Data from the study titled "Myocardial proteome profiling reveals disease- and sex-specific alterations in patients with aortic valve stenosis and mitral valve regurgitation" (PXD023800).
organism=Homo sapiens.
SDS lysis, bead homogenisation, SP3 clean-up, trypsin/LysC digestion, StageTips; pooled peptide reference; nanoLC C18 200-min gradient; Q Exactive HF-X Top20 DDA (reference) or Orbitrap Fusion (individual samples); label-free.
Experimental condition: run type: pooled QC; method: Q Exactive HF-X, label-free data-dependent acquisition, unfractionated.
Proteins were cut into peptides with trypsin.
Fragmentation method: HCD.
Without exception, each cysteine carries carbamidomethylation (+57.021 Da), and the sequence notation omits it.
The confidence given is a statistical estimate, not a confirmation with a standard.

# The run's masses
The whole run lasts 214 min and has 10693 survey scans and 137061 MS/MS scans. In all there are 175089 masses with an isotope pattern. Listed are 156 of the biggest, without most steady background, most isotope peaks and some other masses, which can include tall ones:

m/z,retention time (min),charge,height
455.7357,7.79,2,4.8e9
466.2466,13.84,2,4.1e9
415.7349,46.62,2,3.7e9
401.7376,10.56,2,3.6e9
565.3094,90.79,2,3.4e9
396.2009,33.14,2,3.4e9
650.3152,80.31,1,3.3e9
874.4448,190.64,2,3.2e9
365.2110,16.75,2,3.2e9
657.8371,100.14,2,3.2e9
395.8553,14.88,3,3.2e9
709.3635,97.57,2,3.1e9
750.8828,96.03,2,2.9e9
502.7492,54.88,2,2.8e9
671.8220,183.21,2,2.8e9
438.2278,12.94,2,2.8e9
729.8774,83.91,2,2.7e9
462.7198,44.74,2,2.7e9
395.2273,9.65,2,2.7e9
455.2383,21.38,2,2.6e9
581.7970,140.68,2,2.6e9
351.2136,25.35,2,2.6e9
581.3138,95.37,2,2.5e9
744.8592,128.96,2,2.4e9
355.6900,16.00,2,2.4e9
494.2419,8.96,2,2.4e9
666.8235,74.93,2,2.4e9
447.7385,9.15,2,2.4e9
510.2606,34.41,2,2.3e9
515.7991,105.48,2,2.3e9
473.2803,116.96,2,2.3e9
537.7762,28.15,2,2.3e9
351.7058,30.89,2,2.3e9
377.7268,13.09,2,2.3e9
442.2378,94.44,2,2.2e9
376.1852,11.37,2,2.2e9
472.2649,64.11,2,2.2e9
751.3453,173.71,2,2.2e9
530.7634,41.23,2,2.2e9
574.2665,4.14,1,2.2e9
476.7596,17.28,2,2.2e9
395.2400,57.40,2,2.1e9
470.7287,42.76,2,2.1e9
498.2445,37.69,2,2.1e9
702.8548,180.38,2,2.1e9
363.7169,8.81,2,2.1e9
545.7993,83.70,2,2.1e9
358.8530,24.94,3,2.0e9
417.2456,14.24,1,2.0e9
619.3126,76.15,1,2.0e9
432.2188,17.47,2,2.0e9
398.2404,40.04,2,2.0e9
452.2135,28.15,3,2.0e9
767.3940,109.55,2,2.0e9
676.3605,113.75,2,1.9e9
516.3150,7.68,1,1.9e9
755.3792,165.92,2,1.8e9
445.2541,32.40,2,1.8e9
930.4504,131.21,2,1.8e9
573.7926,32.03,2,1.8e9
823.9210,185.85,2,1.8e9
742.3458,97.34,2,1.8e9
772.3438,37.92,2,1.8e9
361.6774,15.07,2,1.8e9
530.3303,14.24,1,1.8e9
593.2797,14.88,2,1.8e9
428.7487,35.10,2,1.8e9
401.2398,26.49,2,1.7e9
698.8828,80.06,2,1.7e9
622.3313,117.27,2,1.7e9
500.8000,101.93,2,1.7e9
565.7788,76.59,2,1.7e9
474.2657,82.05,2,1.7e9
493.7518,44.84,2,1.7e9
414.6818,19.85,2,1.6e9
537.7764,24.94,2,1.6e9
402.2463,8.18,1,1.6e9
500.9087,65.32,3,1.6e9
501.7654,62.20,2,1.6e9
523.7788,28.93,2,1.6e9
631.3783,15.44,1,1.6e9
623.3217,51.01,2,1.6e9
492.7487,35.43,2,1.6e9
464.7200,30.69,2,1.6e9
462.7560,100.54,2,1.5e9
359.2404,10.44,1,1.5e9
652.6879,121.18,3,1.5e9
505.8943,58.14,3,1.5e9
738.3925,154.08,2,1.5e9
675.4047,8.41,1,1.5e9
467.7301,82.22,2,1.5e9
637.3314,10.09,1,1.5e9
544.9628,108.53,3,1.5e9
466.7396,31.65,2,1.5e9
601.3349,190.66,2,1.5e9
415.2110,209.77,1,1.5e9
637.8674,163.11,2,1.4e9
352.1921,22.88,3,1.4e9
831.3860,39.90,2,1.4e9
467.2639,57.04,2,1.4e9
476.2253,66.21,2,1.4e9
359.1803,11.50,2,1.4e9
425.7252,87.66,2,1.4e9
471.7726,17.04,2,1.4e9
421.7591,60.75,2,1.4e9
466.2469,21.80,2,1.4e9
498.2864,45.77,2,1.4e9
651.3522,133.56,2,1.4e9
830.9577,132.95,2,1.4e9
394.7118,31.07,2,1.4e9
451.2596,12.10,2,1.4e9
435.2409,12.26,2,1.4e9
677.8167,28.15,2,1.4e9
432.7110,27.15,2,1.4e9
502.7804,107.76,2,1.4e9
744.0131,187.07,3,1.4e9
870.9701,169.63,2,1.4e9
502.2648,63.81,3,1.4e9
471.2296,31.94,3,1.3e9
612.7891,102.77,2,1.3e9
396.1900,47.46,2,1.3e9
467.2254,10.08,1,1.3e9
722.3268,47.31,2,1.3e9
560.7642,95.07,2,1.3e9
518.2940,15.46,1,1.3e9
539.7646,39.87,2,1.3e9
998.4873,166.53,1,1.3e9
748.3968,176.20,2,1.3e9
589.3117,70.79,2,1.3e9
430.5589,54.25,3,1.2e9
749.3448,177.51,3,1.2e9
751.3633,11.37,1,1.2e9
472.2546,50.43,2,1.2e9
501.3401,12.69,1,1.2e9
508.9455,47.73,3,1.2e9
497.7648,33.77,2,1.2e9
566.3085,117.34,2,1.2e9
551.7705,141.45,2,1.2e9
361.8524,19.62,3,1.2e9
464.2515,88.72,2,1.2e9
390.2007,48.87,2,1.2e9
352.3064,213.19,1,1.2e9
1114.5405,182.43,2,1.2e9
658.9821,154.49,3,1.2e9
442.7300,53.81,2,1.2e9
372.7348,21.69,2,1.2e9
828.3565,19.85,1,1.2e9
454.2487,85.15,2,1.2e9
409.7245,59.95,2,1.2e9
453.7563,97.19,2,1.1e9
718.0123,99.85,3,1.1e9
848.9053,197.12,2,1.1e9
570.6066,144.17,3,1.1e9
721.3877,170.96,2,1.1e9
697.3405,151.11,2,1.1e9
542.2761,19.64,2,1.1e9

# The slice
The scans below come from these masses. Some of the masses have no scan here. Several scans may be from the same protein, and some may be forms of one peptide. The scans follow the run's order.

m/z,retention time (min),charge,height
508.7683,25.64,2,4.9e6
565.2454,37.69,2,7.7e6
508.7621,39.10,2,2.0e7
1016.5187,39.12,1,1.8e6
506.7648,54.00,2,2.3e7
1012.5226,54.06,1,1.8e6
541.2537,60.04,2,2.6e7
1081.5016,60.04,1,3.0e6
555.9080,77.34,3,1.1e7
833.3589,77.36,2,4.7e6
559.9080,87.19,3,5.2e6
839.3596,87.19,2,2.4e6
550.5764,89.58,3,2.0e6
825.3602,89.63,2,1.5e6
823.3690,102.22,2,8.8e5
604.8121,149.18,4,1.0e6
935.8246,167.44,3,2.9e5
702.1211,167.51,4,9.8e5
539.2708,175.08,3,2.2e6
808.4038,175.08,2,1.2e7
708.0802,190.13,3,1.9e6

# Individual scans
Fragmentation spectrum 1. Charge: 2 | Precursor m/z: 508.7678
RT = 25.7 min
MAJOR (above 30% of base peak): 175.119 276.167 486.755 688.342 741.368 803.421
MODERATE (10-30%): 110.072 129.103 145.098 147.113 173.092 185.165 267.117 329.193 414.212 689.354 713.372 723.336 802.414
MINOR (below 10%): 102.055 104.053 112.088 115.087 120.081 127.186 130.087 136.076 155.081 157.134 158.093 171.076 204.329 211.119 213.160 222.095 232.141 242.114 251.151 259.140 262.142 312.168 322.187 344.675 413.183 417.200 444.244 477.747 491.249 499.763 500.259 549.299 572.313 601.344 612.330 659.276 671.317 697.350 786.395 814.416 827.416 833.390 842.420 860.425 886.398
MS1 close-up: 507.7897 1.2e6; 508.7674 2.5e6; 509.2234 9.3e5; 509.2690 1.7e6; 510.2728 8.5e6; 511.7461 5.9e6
Hits:
  TARPWETR, good, 95%
Peak identities:
| m/z | ion |
|---|---|
| 102.06 | E immonium |
| 112.09 | R-NH3 immonium |
| 145.10 | a2 |
| 155.08 | b2-H2O |
| 158.09 | y1-NH3 |
| 173.09 | b2 |
| 175.12 | y1 |
| 259.14 | y2-NH3 |
| 276.17 | y2 |
| 312.17 | b3-NH3 |
| 329.19 | b3 |
| 344.68 | y5++ |
| 413.18 | int PWE |
| 414.21 | y6-NH3++ |
| 499.76 | prec-H2O++ |
| 500.26 | prec-NH3++ |
| 612.33 | b5 |
| 671.32 | y5-NH3 |
| 688.34 | y5 |
| 713.37 | a6 |
| 741.37 | b6 |
| 827.42 | y6-NH3 |
| 842.42 | b7 |

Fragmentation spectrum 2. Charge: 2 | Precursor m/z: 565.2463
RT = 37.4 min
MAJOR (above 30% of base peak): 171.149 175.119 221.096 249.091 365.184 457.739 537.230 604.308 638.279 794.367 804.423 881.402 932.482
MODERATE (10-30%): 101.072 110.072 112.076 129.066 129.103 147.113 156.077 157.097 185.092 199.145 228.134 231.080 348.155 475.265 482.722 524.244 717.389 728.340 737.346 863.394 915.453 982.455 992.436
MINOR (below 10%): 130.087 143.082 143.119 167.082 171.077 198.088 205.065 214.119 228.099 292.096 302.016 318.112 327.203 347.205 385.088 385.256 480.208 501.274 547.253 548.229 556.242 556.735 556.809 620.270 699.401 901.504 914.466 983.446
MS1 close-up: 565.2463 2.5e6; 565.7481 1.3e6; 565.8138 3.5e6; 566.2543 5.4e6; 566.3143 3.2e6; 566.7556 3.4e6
Hits:
  M[Oxidation]TSGVTGDW[Dioxidation]K, good, 90%
Peak identities:
| m/z | ion |
|---|---|
| 129.10 | y1-H2O |
| 130.09 | y1-NH3 |
| 147.11 | y1 |
| 157.10 | int GV |
| 185.09 | b2-CH4SO |
| 221.10 | a2 |
| 231.08 | b2-H2O |
| 249.09 | b2 |
| 318.11 | b3-H2O |
| 348.16 | y2-NH3 |
| 365.18 | y2 |
| 480.21 | y3 |
| 482.72 | y9-H2O++ |
| 537.23 | y4 |
| 556.24 | prec-H2O++ |
| 556.74 | prec-NH3++ |
| 620.27 | y5-H2O |
| 638.28 | y5 |
| 737.35 | y6 |
| 794.37 | y7 |
| 863.39 | y8-H2O |
| 881.40 | y8 |
| 982.46 | y9 |

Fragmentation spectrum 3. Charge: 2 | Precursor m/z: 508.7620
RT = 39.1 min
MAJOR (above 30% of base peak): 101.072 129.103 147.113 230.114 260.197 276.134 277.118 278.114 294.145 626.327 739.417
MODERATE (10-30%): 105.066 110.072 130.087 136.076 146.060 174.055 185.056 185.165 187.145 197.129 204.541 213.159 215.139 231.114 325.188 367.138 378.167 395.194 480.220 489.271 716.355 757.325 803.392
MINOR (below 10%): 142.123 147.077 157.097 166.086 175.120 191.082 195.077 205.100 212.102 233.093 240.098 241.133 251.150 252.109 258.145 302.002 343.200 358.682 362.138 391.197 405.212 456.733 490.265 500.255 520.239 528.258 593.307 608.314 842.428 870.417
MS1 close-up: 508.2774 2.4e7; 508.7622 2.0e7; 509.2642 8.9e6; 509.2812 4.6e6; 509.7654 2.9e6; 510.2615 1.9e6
Hits:
  SW[Trp->Kynurenin]LHNDLK, good, 90%
Peak identities:
| m/z | ion |
|---|---|
| 110.07 | H immonium |
| 129.10 | y1-H2O |
| 130.09 | y1-NH3 |
| 147.11 | y1 |
| 260.20 | y2 |
| 278.11 | b2 |
| 367.14 | int HND |
| 391.20 | b3 |
| 456.73 | y7-NH3++ |
| 480.22 | int LHND |
| 489.27 | y4 |
| 500.26 | prec-NH3++ |
| 528.26 | b4 |
| 608.31 | y5-H2O |
| 626.33 | y5 |
| 739.42 | y6 |
| 757.33 | b6 |
| 870.42 | b7 |

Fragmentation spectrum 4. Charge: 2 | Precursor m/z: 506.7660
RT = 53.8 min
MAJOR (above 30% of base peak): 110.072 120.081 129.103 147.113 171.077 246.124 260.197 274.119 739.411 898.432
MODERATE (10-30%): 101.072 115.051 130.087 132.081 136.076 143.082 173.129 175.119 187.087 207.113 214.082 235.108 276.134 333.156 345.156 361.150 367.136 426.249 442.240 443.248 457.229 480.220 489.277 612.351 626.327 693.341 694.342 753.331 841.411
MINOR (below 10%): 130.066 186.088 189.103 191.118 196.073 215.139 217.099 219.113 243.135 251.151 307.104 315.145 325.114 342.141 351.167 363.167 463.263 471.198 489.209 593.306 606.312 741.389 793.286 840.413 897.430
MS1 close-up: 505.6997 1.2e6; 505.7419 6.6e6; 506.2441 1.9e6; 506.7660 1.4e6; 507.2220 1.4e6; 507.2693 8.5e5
Compared with scan 3, this peptide measures about 3.99 Da lighter. Shared peaks include scan 3's y1, y2, y5 and y6. Moved by the same mass: scan 3's b2 to 274.12, b6 to 753.33.
Hits:
  SWLHNDLK, firm, 98%
Peak identities:
| m/z | ion |
|---|---|
| 110.07 | H immonium |
| 129.10 | y1-H2O |
| 130.09 | y1-NH3 |
| 147.11 | y1 |
| 246.12 | a2 |
| 260.20 | y2 |
| 274.12 | b2 |
| 367.14 | int HND |
| 480.22 | int LHND |
| 626.33 | y5 |
| 739.41 | y6 |
| 753.33 | b6 |

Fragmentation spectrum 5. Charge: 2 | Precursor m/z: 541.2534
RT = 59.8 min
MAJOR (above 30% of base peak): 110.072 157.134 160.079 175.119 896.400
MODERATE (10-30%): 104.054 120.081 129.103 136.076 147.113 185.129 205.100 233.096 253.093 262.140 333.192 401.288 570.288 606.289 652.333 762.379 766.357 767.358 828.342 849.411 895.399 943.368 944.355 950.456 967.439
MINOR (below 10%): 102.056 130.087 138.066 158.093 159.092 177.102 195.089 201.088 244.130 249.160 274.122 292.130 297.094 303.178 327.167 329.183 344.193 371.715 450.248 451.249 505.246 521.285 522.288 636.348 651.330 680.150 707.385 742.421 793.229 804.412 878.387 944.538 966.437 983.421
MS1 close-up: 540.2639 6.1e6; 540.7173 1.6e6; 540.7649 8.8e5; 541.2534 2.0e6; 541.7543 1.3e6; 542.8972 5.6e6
Hits:
  MTSGVTGDWK, firm, 99%
Peak identities:
| m/z | ion |
|---|---|
| 104.05 | M immonium |
| 129.10 | y1-H2O |
| 130.09 | y1-NH3 |
| 147.11 | y1 |
| 159.09 | W immonium |
| 205.10 | a2 |
| 233.10 | b2 |
| 244.13 | int SGV |
| 292.13 | a3 |
| 333.19 | y2 |
| 505.25 | y4 |
| 606.29 | y5 |
| 762.38 | y7 |
| 849.41 | y8 |
| 950.46 | y9 |

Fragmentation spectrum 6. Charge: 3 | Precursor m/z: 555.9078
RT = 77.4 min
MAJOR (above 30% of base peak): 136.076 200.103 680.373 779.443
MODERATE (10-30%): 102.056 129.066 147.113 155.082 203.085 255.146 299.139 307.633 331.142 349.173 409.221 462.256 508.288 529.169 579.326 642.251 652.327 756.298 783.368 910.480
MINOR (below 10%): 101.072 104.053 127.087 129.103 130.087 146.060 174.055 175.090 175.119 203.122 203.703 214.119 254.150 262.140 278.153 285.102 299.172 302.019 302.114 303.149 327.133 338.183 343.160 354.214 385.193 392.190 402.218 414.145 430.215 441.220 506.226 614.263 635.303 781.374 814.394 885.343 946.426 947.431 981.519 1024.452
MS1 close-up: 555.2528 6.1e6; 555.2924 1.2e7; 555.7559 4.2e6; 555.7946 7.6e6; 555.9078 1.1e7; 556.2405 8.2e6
Hits:
  M[Oxidation]HEDINEEW[Trp->Kynurenin]ISDK, good, 85%
  something else, speculative, 15%
Peak identities:
| m/z | ion |
|---|---|
| 102.06 | E immonium |
| 104.05 | M immonium |
| 129.10 | y1-H2O |
| 130.09 | y1-NH3 |
| 147.11 | y1 |
| 175.09 | y3++ |
| 262.14 | y2 |
| 285.10 | b2 |
| 343.16 | int DIN |
| 349.17 | y3 |
| 414.15 | b3 |
| 462.26 | y4 |
| 506.23 | int W[Trp->Kynurenin]ISD |
| 529.17 | b4 |
| 614.26 | a5 |
| 635.30 | y5-NH3 |
| 642.25 | b5 |
| 652.33 | y5 |
| 756.30 | b6 |
| 781.37 | y6 |
| 885.34 | b7 |
| 1024.45 | y8 |

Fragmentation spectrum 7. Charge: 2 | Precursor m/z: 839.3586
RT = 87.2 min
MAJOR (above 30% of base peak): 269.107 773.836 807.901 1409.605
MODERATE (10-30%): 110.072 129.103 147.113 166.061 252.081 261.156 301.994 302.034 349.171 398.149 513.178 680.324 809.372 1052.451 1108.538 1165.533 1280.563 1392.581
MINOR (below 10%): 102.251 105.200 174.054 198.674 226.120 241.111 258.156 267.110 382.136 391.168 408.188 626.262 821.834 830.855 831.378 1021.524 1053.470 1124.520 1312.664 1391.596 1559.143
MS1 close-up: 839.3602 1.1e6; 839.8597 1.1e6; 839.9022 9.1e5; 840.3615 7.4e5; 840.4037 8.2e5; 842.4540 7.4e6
Hits:
  MHEDINEEW[Dioxidation]ISDK, good, 85%
  something else, speculative, 15%
Peak identities:
| m/z | ion |
|---|---|
| 110.07 | H immonium |
| 129.10 | y1-H2O |
| 147.11 | y1 |
| 241.11 | a2 |
| 267.11 | int HE |
| 269.11 | b2 |
| 349.17 | y3 |
| 382.14 | int HED |
| 398.15 | b3 |
| 513.18 | b4 |
| 626.26 | b5 |
| 680.32 | y5 |
| 773.84 | y12++ |
| 809.37 | y6 |
| 1052.45 | y8 |
| 1165.53 | y9 |
| 1280.56 | y10 |
| 1391.60 | y11-H2O |
| 1392.58 | y11-NH3 |
| 1409.61 | y11 |

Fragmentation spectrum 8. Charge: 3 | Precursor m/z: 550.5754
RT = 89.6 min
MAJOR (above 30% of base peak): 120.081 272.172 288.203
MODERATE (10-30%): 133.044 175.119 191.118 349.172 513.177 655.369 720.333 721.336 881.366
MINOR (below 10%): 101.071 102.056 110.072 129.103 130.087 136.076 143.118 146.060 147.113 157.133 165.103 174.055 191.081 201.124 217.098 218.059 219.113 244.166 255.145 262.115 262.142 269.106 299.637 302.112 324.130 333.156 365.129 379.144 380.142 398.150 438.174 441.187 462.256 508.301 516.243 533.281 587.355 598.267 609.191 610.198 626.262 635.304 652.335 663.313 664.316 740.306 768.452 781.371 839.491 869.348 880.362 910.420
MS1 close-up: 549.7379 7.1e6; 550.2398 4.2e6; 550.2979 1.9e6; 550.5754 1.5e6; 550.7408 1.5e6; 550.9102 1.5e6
Relative to scan 6, the neutral mass is about 16.00 Da lighter. The peaks in common include that scan's y1, y2, y3, y4, y5 and y6. Moved by the same mass: that scan's b2 to 269.11, b3 to 398.15, b4 to 513.18, b5 to 626.26, b6 to 740.31.
Hits:
  MHEDINEEW[Trp->Kynurenin]ISDK, good, 90%
Peak identities:
| m/z | ion |
|---|---|
| 102.06 | E immonium |
| 110.07 | H immonium |
| 129.10 | y1-H2O |
| 130.09 | y1-NH3 |
| 147.11 | y1 |
| 262.14 | y2 |
| 269.11 | b2 |
| 349.17 | y3 |
| 380.14 | b3-H2O |
| 398.15 | b3 |
| 462.26 | y4 |
| 513.18 | b4 |
| 598.27 | a5 |
| 626.26 | b5 |
| 635.30 | y5-NH3 |
| 652.34 | y5 |
| 740.31 | b6 |
| 781.37 | y6 |
| 869.35 | b7 |
| 910.42 | y7 |

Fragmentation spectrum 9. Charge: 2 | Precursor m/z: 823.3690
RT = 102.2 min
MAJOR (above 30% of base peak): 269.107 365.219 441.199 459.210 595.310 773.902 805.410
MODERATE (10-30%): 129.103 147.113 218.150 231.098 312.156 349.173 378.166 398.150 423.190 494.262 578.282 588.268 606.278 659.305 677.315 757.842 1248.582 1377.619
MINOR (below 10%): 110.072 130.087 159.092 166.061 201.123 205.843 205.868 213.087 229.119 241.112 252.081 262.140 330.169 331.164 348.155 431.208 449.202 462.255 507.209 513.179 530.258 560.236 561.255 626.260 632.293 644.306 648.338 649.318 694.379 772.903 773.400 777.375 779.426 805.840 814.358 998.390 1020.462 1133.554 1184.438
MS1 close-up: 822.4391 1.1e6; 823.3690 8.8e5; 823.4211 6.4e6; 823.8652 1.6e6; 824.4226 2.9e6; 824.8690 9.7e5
Against scan 8, this peptide measures about 3.98 Da lighter. The peaks in common include that scan's b2, b3, b4, b5, y1, y2, y3 and y4. Shifted by that mass: that scan's y5 to 648.34, y6 to 777.38.
Hits:
  MHEDINEEWISDK, good, 90%
Peak identities:
| m/z | ion |
|---|---|
| 110.07 | H immonium |
| 129.10 | y1-H2O |
| 130.09 | y1-NH3 |
| 147.11 | y1 |
| 159.09 | W immonium |
| 241.11 | a2 |
| 262.14 | y2 |
| 269.11 | b2 |
| 331.16 | y3-H2O |
| 349.17 | y3 |
| 398.15 | b3 |
| 462.26 | y4 |
| 513.18 | b4 |
| 626.26 | b5 |
| 648.34 | y5 |
| 757.84 | y12++ |
| 777.38 | y6 |
| 814.36 | prec-H2O++ |
| 998.39 | b8 |
| 1020.46 | y8 |
| 1133.55 | y9 |
| 1248.58 | y10 |
| 1377.62 | y11 |

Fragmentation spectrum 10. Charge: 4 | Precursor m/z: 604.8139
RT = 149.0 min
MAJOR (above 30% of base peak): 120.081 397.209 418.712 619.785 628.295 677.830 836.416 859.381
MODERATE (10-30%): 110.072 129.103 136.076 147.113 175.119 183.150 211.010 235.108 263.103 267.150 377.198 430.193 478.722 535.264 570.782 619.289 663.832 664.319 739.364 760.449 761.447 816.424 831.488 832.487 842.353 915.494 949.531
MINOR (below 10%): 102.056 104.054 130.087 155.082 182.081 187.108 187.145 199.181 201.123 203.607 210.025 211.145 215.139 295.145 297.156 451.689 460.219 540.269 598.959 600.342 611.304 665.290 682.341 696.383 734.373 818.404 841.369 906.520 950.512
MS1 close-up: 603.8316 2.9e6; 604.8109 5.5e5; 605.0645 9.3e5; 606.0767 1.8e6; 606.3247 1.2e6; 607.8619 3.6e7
Hits:
  QGHHGDVGAPIADVILPGAAYTEK, firm, 99%
Peak identities:
| m/z | ion |
|---|---|
| 102.06 | E immonium |
| 110.07 | H immonium |
| 129.10 | y1-H2O |
| 130.09 | y1-NH3 |
| 136.08 | Y immonium |
| 147.11 | y1 |
| 155.08 | int PG |
| 183.15 | int PI-CO |
| 211.15 | int PI |
| 235.11 | int AY |
| 297.16 | int PGAA |
| 397.21 | int PIAD |
| 418.71 | y8++ |
| 430.19 | b9++ |
| 460.22 | int PGAAY |
| 478.72 | b10++ |
| 535.26 | b11++ |
| 540.27 | y4 |
| 570.78 | b12++ |
| 611.30 | y5 |
| 619.29 | b13-H2O++ |
| 619.79 | b13-NH3++ |
| 628.30 | b13++ |
| 677.83 | b14++ |
| 682.34 | y6 |
| 734.37 | b15++ |
| 739.36 | y7 |
| 818.40 | y8-H2O |
| 836.42 | y8 |
| 841.37 | b9-H2O |
| 842.35 | b9-NH3 |
| 859.38 | b9 |
| 950.51 | y19++ |

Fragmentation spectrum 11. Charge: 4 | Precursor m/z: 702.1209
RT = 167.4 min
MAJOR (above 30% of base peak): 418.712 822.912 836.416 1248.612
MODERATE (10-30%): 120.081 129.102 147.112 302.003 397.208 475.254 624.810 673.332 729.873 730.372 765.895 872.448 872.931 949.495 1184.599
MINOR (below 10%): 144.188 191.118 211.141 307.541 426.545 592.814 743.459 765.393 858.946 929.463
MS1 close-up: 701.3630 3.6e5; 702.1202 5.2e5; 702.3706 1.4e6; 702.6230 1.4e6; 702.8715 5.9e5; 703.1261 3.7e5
Compared with scan 10, the neutral mass is about 389.23 Da heavier. Shared peaks include that scan's y1, y8 and y8++. Moved by the same mass, divided by the ion's charge: scan 10's b9 to 1248.61 (b12 here), b9++ to 624.81 (b12++ here), b10++ to 673.33 (b13++ here), b11++ to 729.87 (b14++ here), b12++ to 765.39 (b15++ here).
Hits:
  IIYQGHHGDVGAPIADVILPGAAYTEK, good, 90%
Peak identities:
| m/z | ion |
|---|---|
| 129.10 | y1-H2O |
| 147.11 | y1 |
| 397.21 | int PIAD |
| 418.71 | y8++ |
| 475.25 | y9++ |
| 624.81 | b12++ |
| 673.33 | b13++ |
| 729.87 | b14++ |
| 730.37 | b14++ M+1 |
| 765.39 | b15++ |
| 765.90 | b15++ M+1 |
| 822.91 | b16++ |
| 836.42 | y8 |
| 872.45 | b17++ |
| 949.50 | y9 |
| 1248.61 | b12 |

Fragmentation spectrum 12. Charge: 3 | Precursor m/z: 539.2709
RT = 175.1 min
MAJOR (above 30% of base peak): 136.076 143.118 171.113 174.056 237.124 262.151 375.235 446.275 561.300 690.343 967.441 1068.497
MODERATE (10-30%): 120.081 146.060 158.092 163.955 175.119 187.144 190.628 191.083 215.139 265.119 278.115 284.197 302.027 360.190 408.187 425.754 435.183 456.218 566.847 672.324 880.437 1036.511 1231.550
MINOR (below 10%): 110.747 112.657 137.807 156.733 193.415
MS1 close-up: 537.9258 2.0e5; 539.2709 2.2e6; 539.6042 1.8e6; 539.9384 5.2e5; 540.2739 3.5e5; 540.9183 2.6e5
Hits:
  GLLTYTSW[Trp->Kynurenin]EDALSR, good, 85%
  something else, speculative, 15%
Peak identities:
| m/z | ion |
|---|---|
| 136.08 | Y immonium |
| 143.12 | a2 |
| 158.09 | y1-NH3 |
| 171.11 | b2 |
| 175.12 | y1 |
| 187.14 | int LT-CO |
| 215.14 | int LT |
| 237.12 | int TY-CO |
| 262.15 | y2 |
| 265.12 | int TY |
| 278.12 | int SW[Trp->Kynurenin] |
| 284.20 | b3 |
| 375.24 | y3 |
| 446.28 | y4 |
| 561.30 | y5 |
| 690.34 | y6 |
| 967.44 | y8 |
| 1068.50 | y9 |
| 1231.55 | y10 |

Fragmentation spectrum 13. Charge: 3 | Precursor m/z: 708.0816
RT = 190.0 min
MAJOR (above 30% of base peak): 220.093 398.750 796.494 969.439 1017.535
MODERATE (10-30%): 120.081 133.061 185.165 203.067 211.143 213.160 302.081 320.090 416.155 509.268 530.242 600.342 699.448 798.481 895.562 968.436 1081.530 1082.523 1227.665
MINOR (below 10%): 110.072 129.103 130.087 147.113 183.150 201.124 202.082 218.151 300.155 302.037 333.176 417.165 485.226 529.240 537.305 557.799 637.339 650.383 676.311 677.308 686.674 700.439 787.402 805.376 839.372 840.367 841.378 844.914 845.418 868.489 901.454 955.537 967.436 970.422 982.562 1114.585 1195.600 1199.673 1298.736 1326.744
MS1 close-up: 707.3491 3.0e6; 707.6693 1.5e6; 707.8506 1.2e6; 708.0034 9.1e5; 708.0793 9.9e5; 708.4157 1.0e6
Hits:
  LVNQQLLADPLVPPQLTIK with a sodium ion in place of a proton (+21.982 Da); the site is not settled, tentative, 40%
  something else, tentative, 60%
Peak identities:
| m/z | ion |
|---|---|
| 129.10 | y1-H2O |
| 130.09 | y1-NH3 |
| 147.11 | y1 |
| 185.17 | a2 |
| 213.16 | b2 |
| 398.75 | y7++ |
| 537.31 | int PPQLT |
| 650.38 | int PPQLTI |
| 796.49 | y7 |
| 895.56 | y8 |
| 955.54 | y17++ |
| 1017.54 | b9 |
| 1114.59 | b10 |
| 1199.67 | a11 |
| 1227.67 | b11 |
| 1326.74 | b12 |

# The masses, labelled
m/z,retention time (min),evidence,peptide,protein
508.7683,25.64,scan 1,TARPWETR,NDUFS1
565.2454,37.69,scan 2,M[Oxidation]TSGVTGDW[Dioxidation]K,NDUFS1
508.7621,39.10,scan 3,SW[Trp->Kynurenin]LHNDLK,NDUFS1
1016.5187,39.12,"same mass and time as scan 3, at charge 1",SW[Trp->Kynurenin]LHNDLK,NDUFS1
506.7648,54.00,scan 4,SWLHNDLK,NDUFS1
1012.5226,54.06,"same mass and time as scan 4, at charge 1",SWLHNDLK,NDUFS1
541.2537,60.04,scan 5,MTSGVTGDWK,NDUFS1
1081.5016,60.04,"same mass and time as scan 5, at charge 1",MTSGVTGDWK,NDUFS1
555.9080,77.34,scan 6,M[Oxidation]HEDINEEW[Trp->Kynurenin]ISDK,NDUFS1
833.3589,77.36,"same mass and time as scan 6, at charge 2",M[Oxidation]HEDINEEW[Trp->Kynurenin]ISDK,NDUFS1
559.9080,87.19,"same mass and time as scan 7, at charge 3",MHEDINEEW[Dioxidation]ISDK,NDUFS1
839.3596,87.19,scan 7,MHEDINEEW[Dioxidation]ISDK,NDUFS1
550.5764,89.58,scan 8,MHEDINEEW[Trp->Kynurenin]ISDK,NDUFS1
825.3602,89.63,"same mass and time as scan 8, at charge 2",MHEDINEEW[Trp->Kynurenin]ISDK,NDUFS1
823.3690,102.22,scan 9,MHEDINEEWISDK,NDUFS1
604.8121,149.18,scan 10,QGHHGDVGAPIADVILPGAAYTEK,NDUFS1
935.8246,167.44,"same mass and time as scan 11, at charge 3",IIYQGHHGDVGAPIADVILPGAAYTEK,NDUFS1
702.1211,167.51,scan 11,IIYQGHHGDVGAPIADVILPGAAYTEK,NDUFS1
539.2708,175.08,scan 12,GLLTYTSW[Trp->Kynurenin]EDALSR,NDUFS1
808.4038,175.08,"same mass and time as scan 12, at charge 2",GLLTYTSW[Trp->Kynurenin]EDALSR,NDUFS1
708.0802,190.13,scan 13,"LVNQQLLADPLVPPQLTIK and a sodium ion in place of a proton (+21.982 Da), position not fixed by the fragments (only a guess)","NDUFS1, if the peptide is right"

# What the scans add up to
- Scans 1, 2, 3, 4, 5, 6, 7, 8, 9, 10, 11 and 12: 7 peptides of NADH-ubiquinone oxidoreductase 75 kDa subunit, mitochondrial (NDUFS1, P28331). These scans cover residues 239-246, 277-289, 312-325, 421-428, 502-511 and 566-592 of its 727 residues. Scan 13 may belong here too.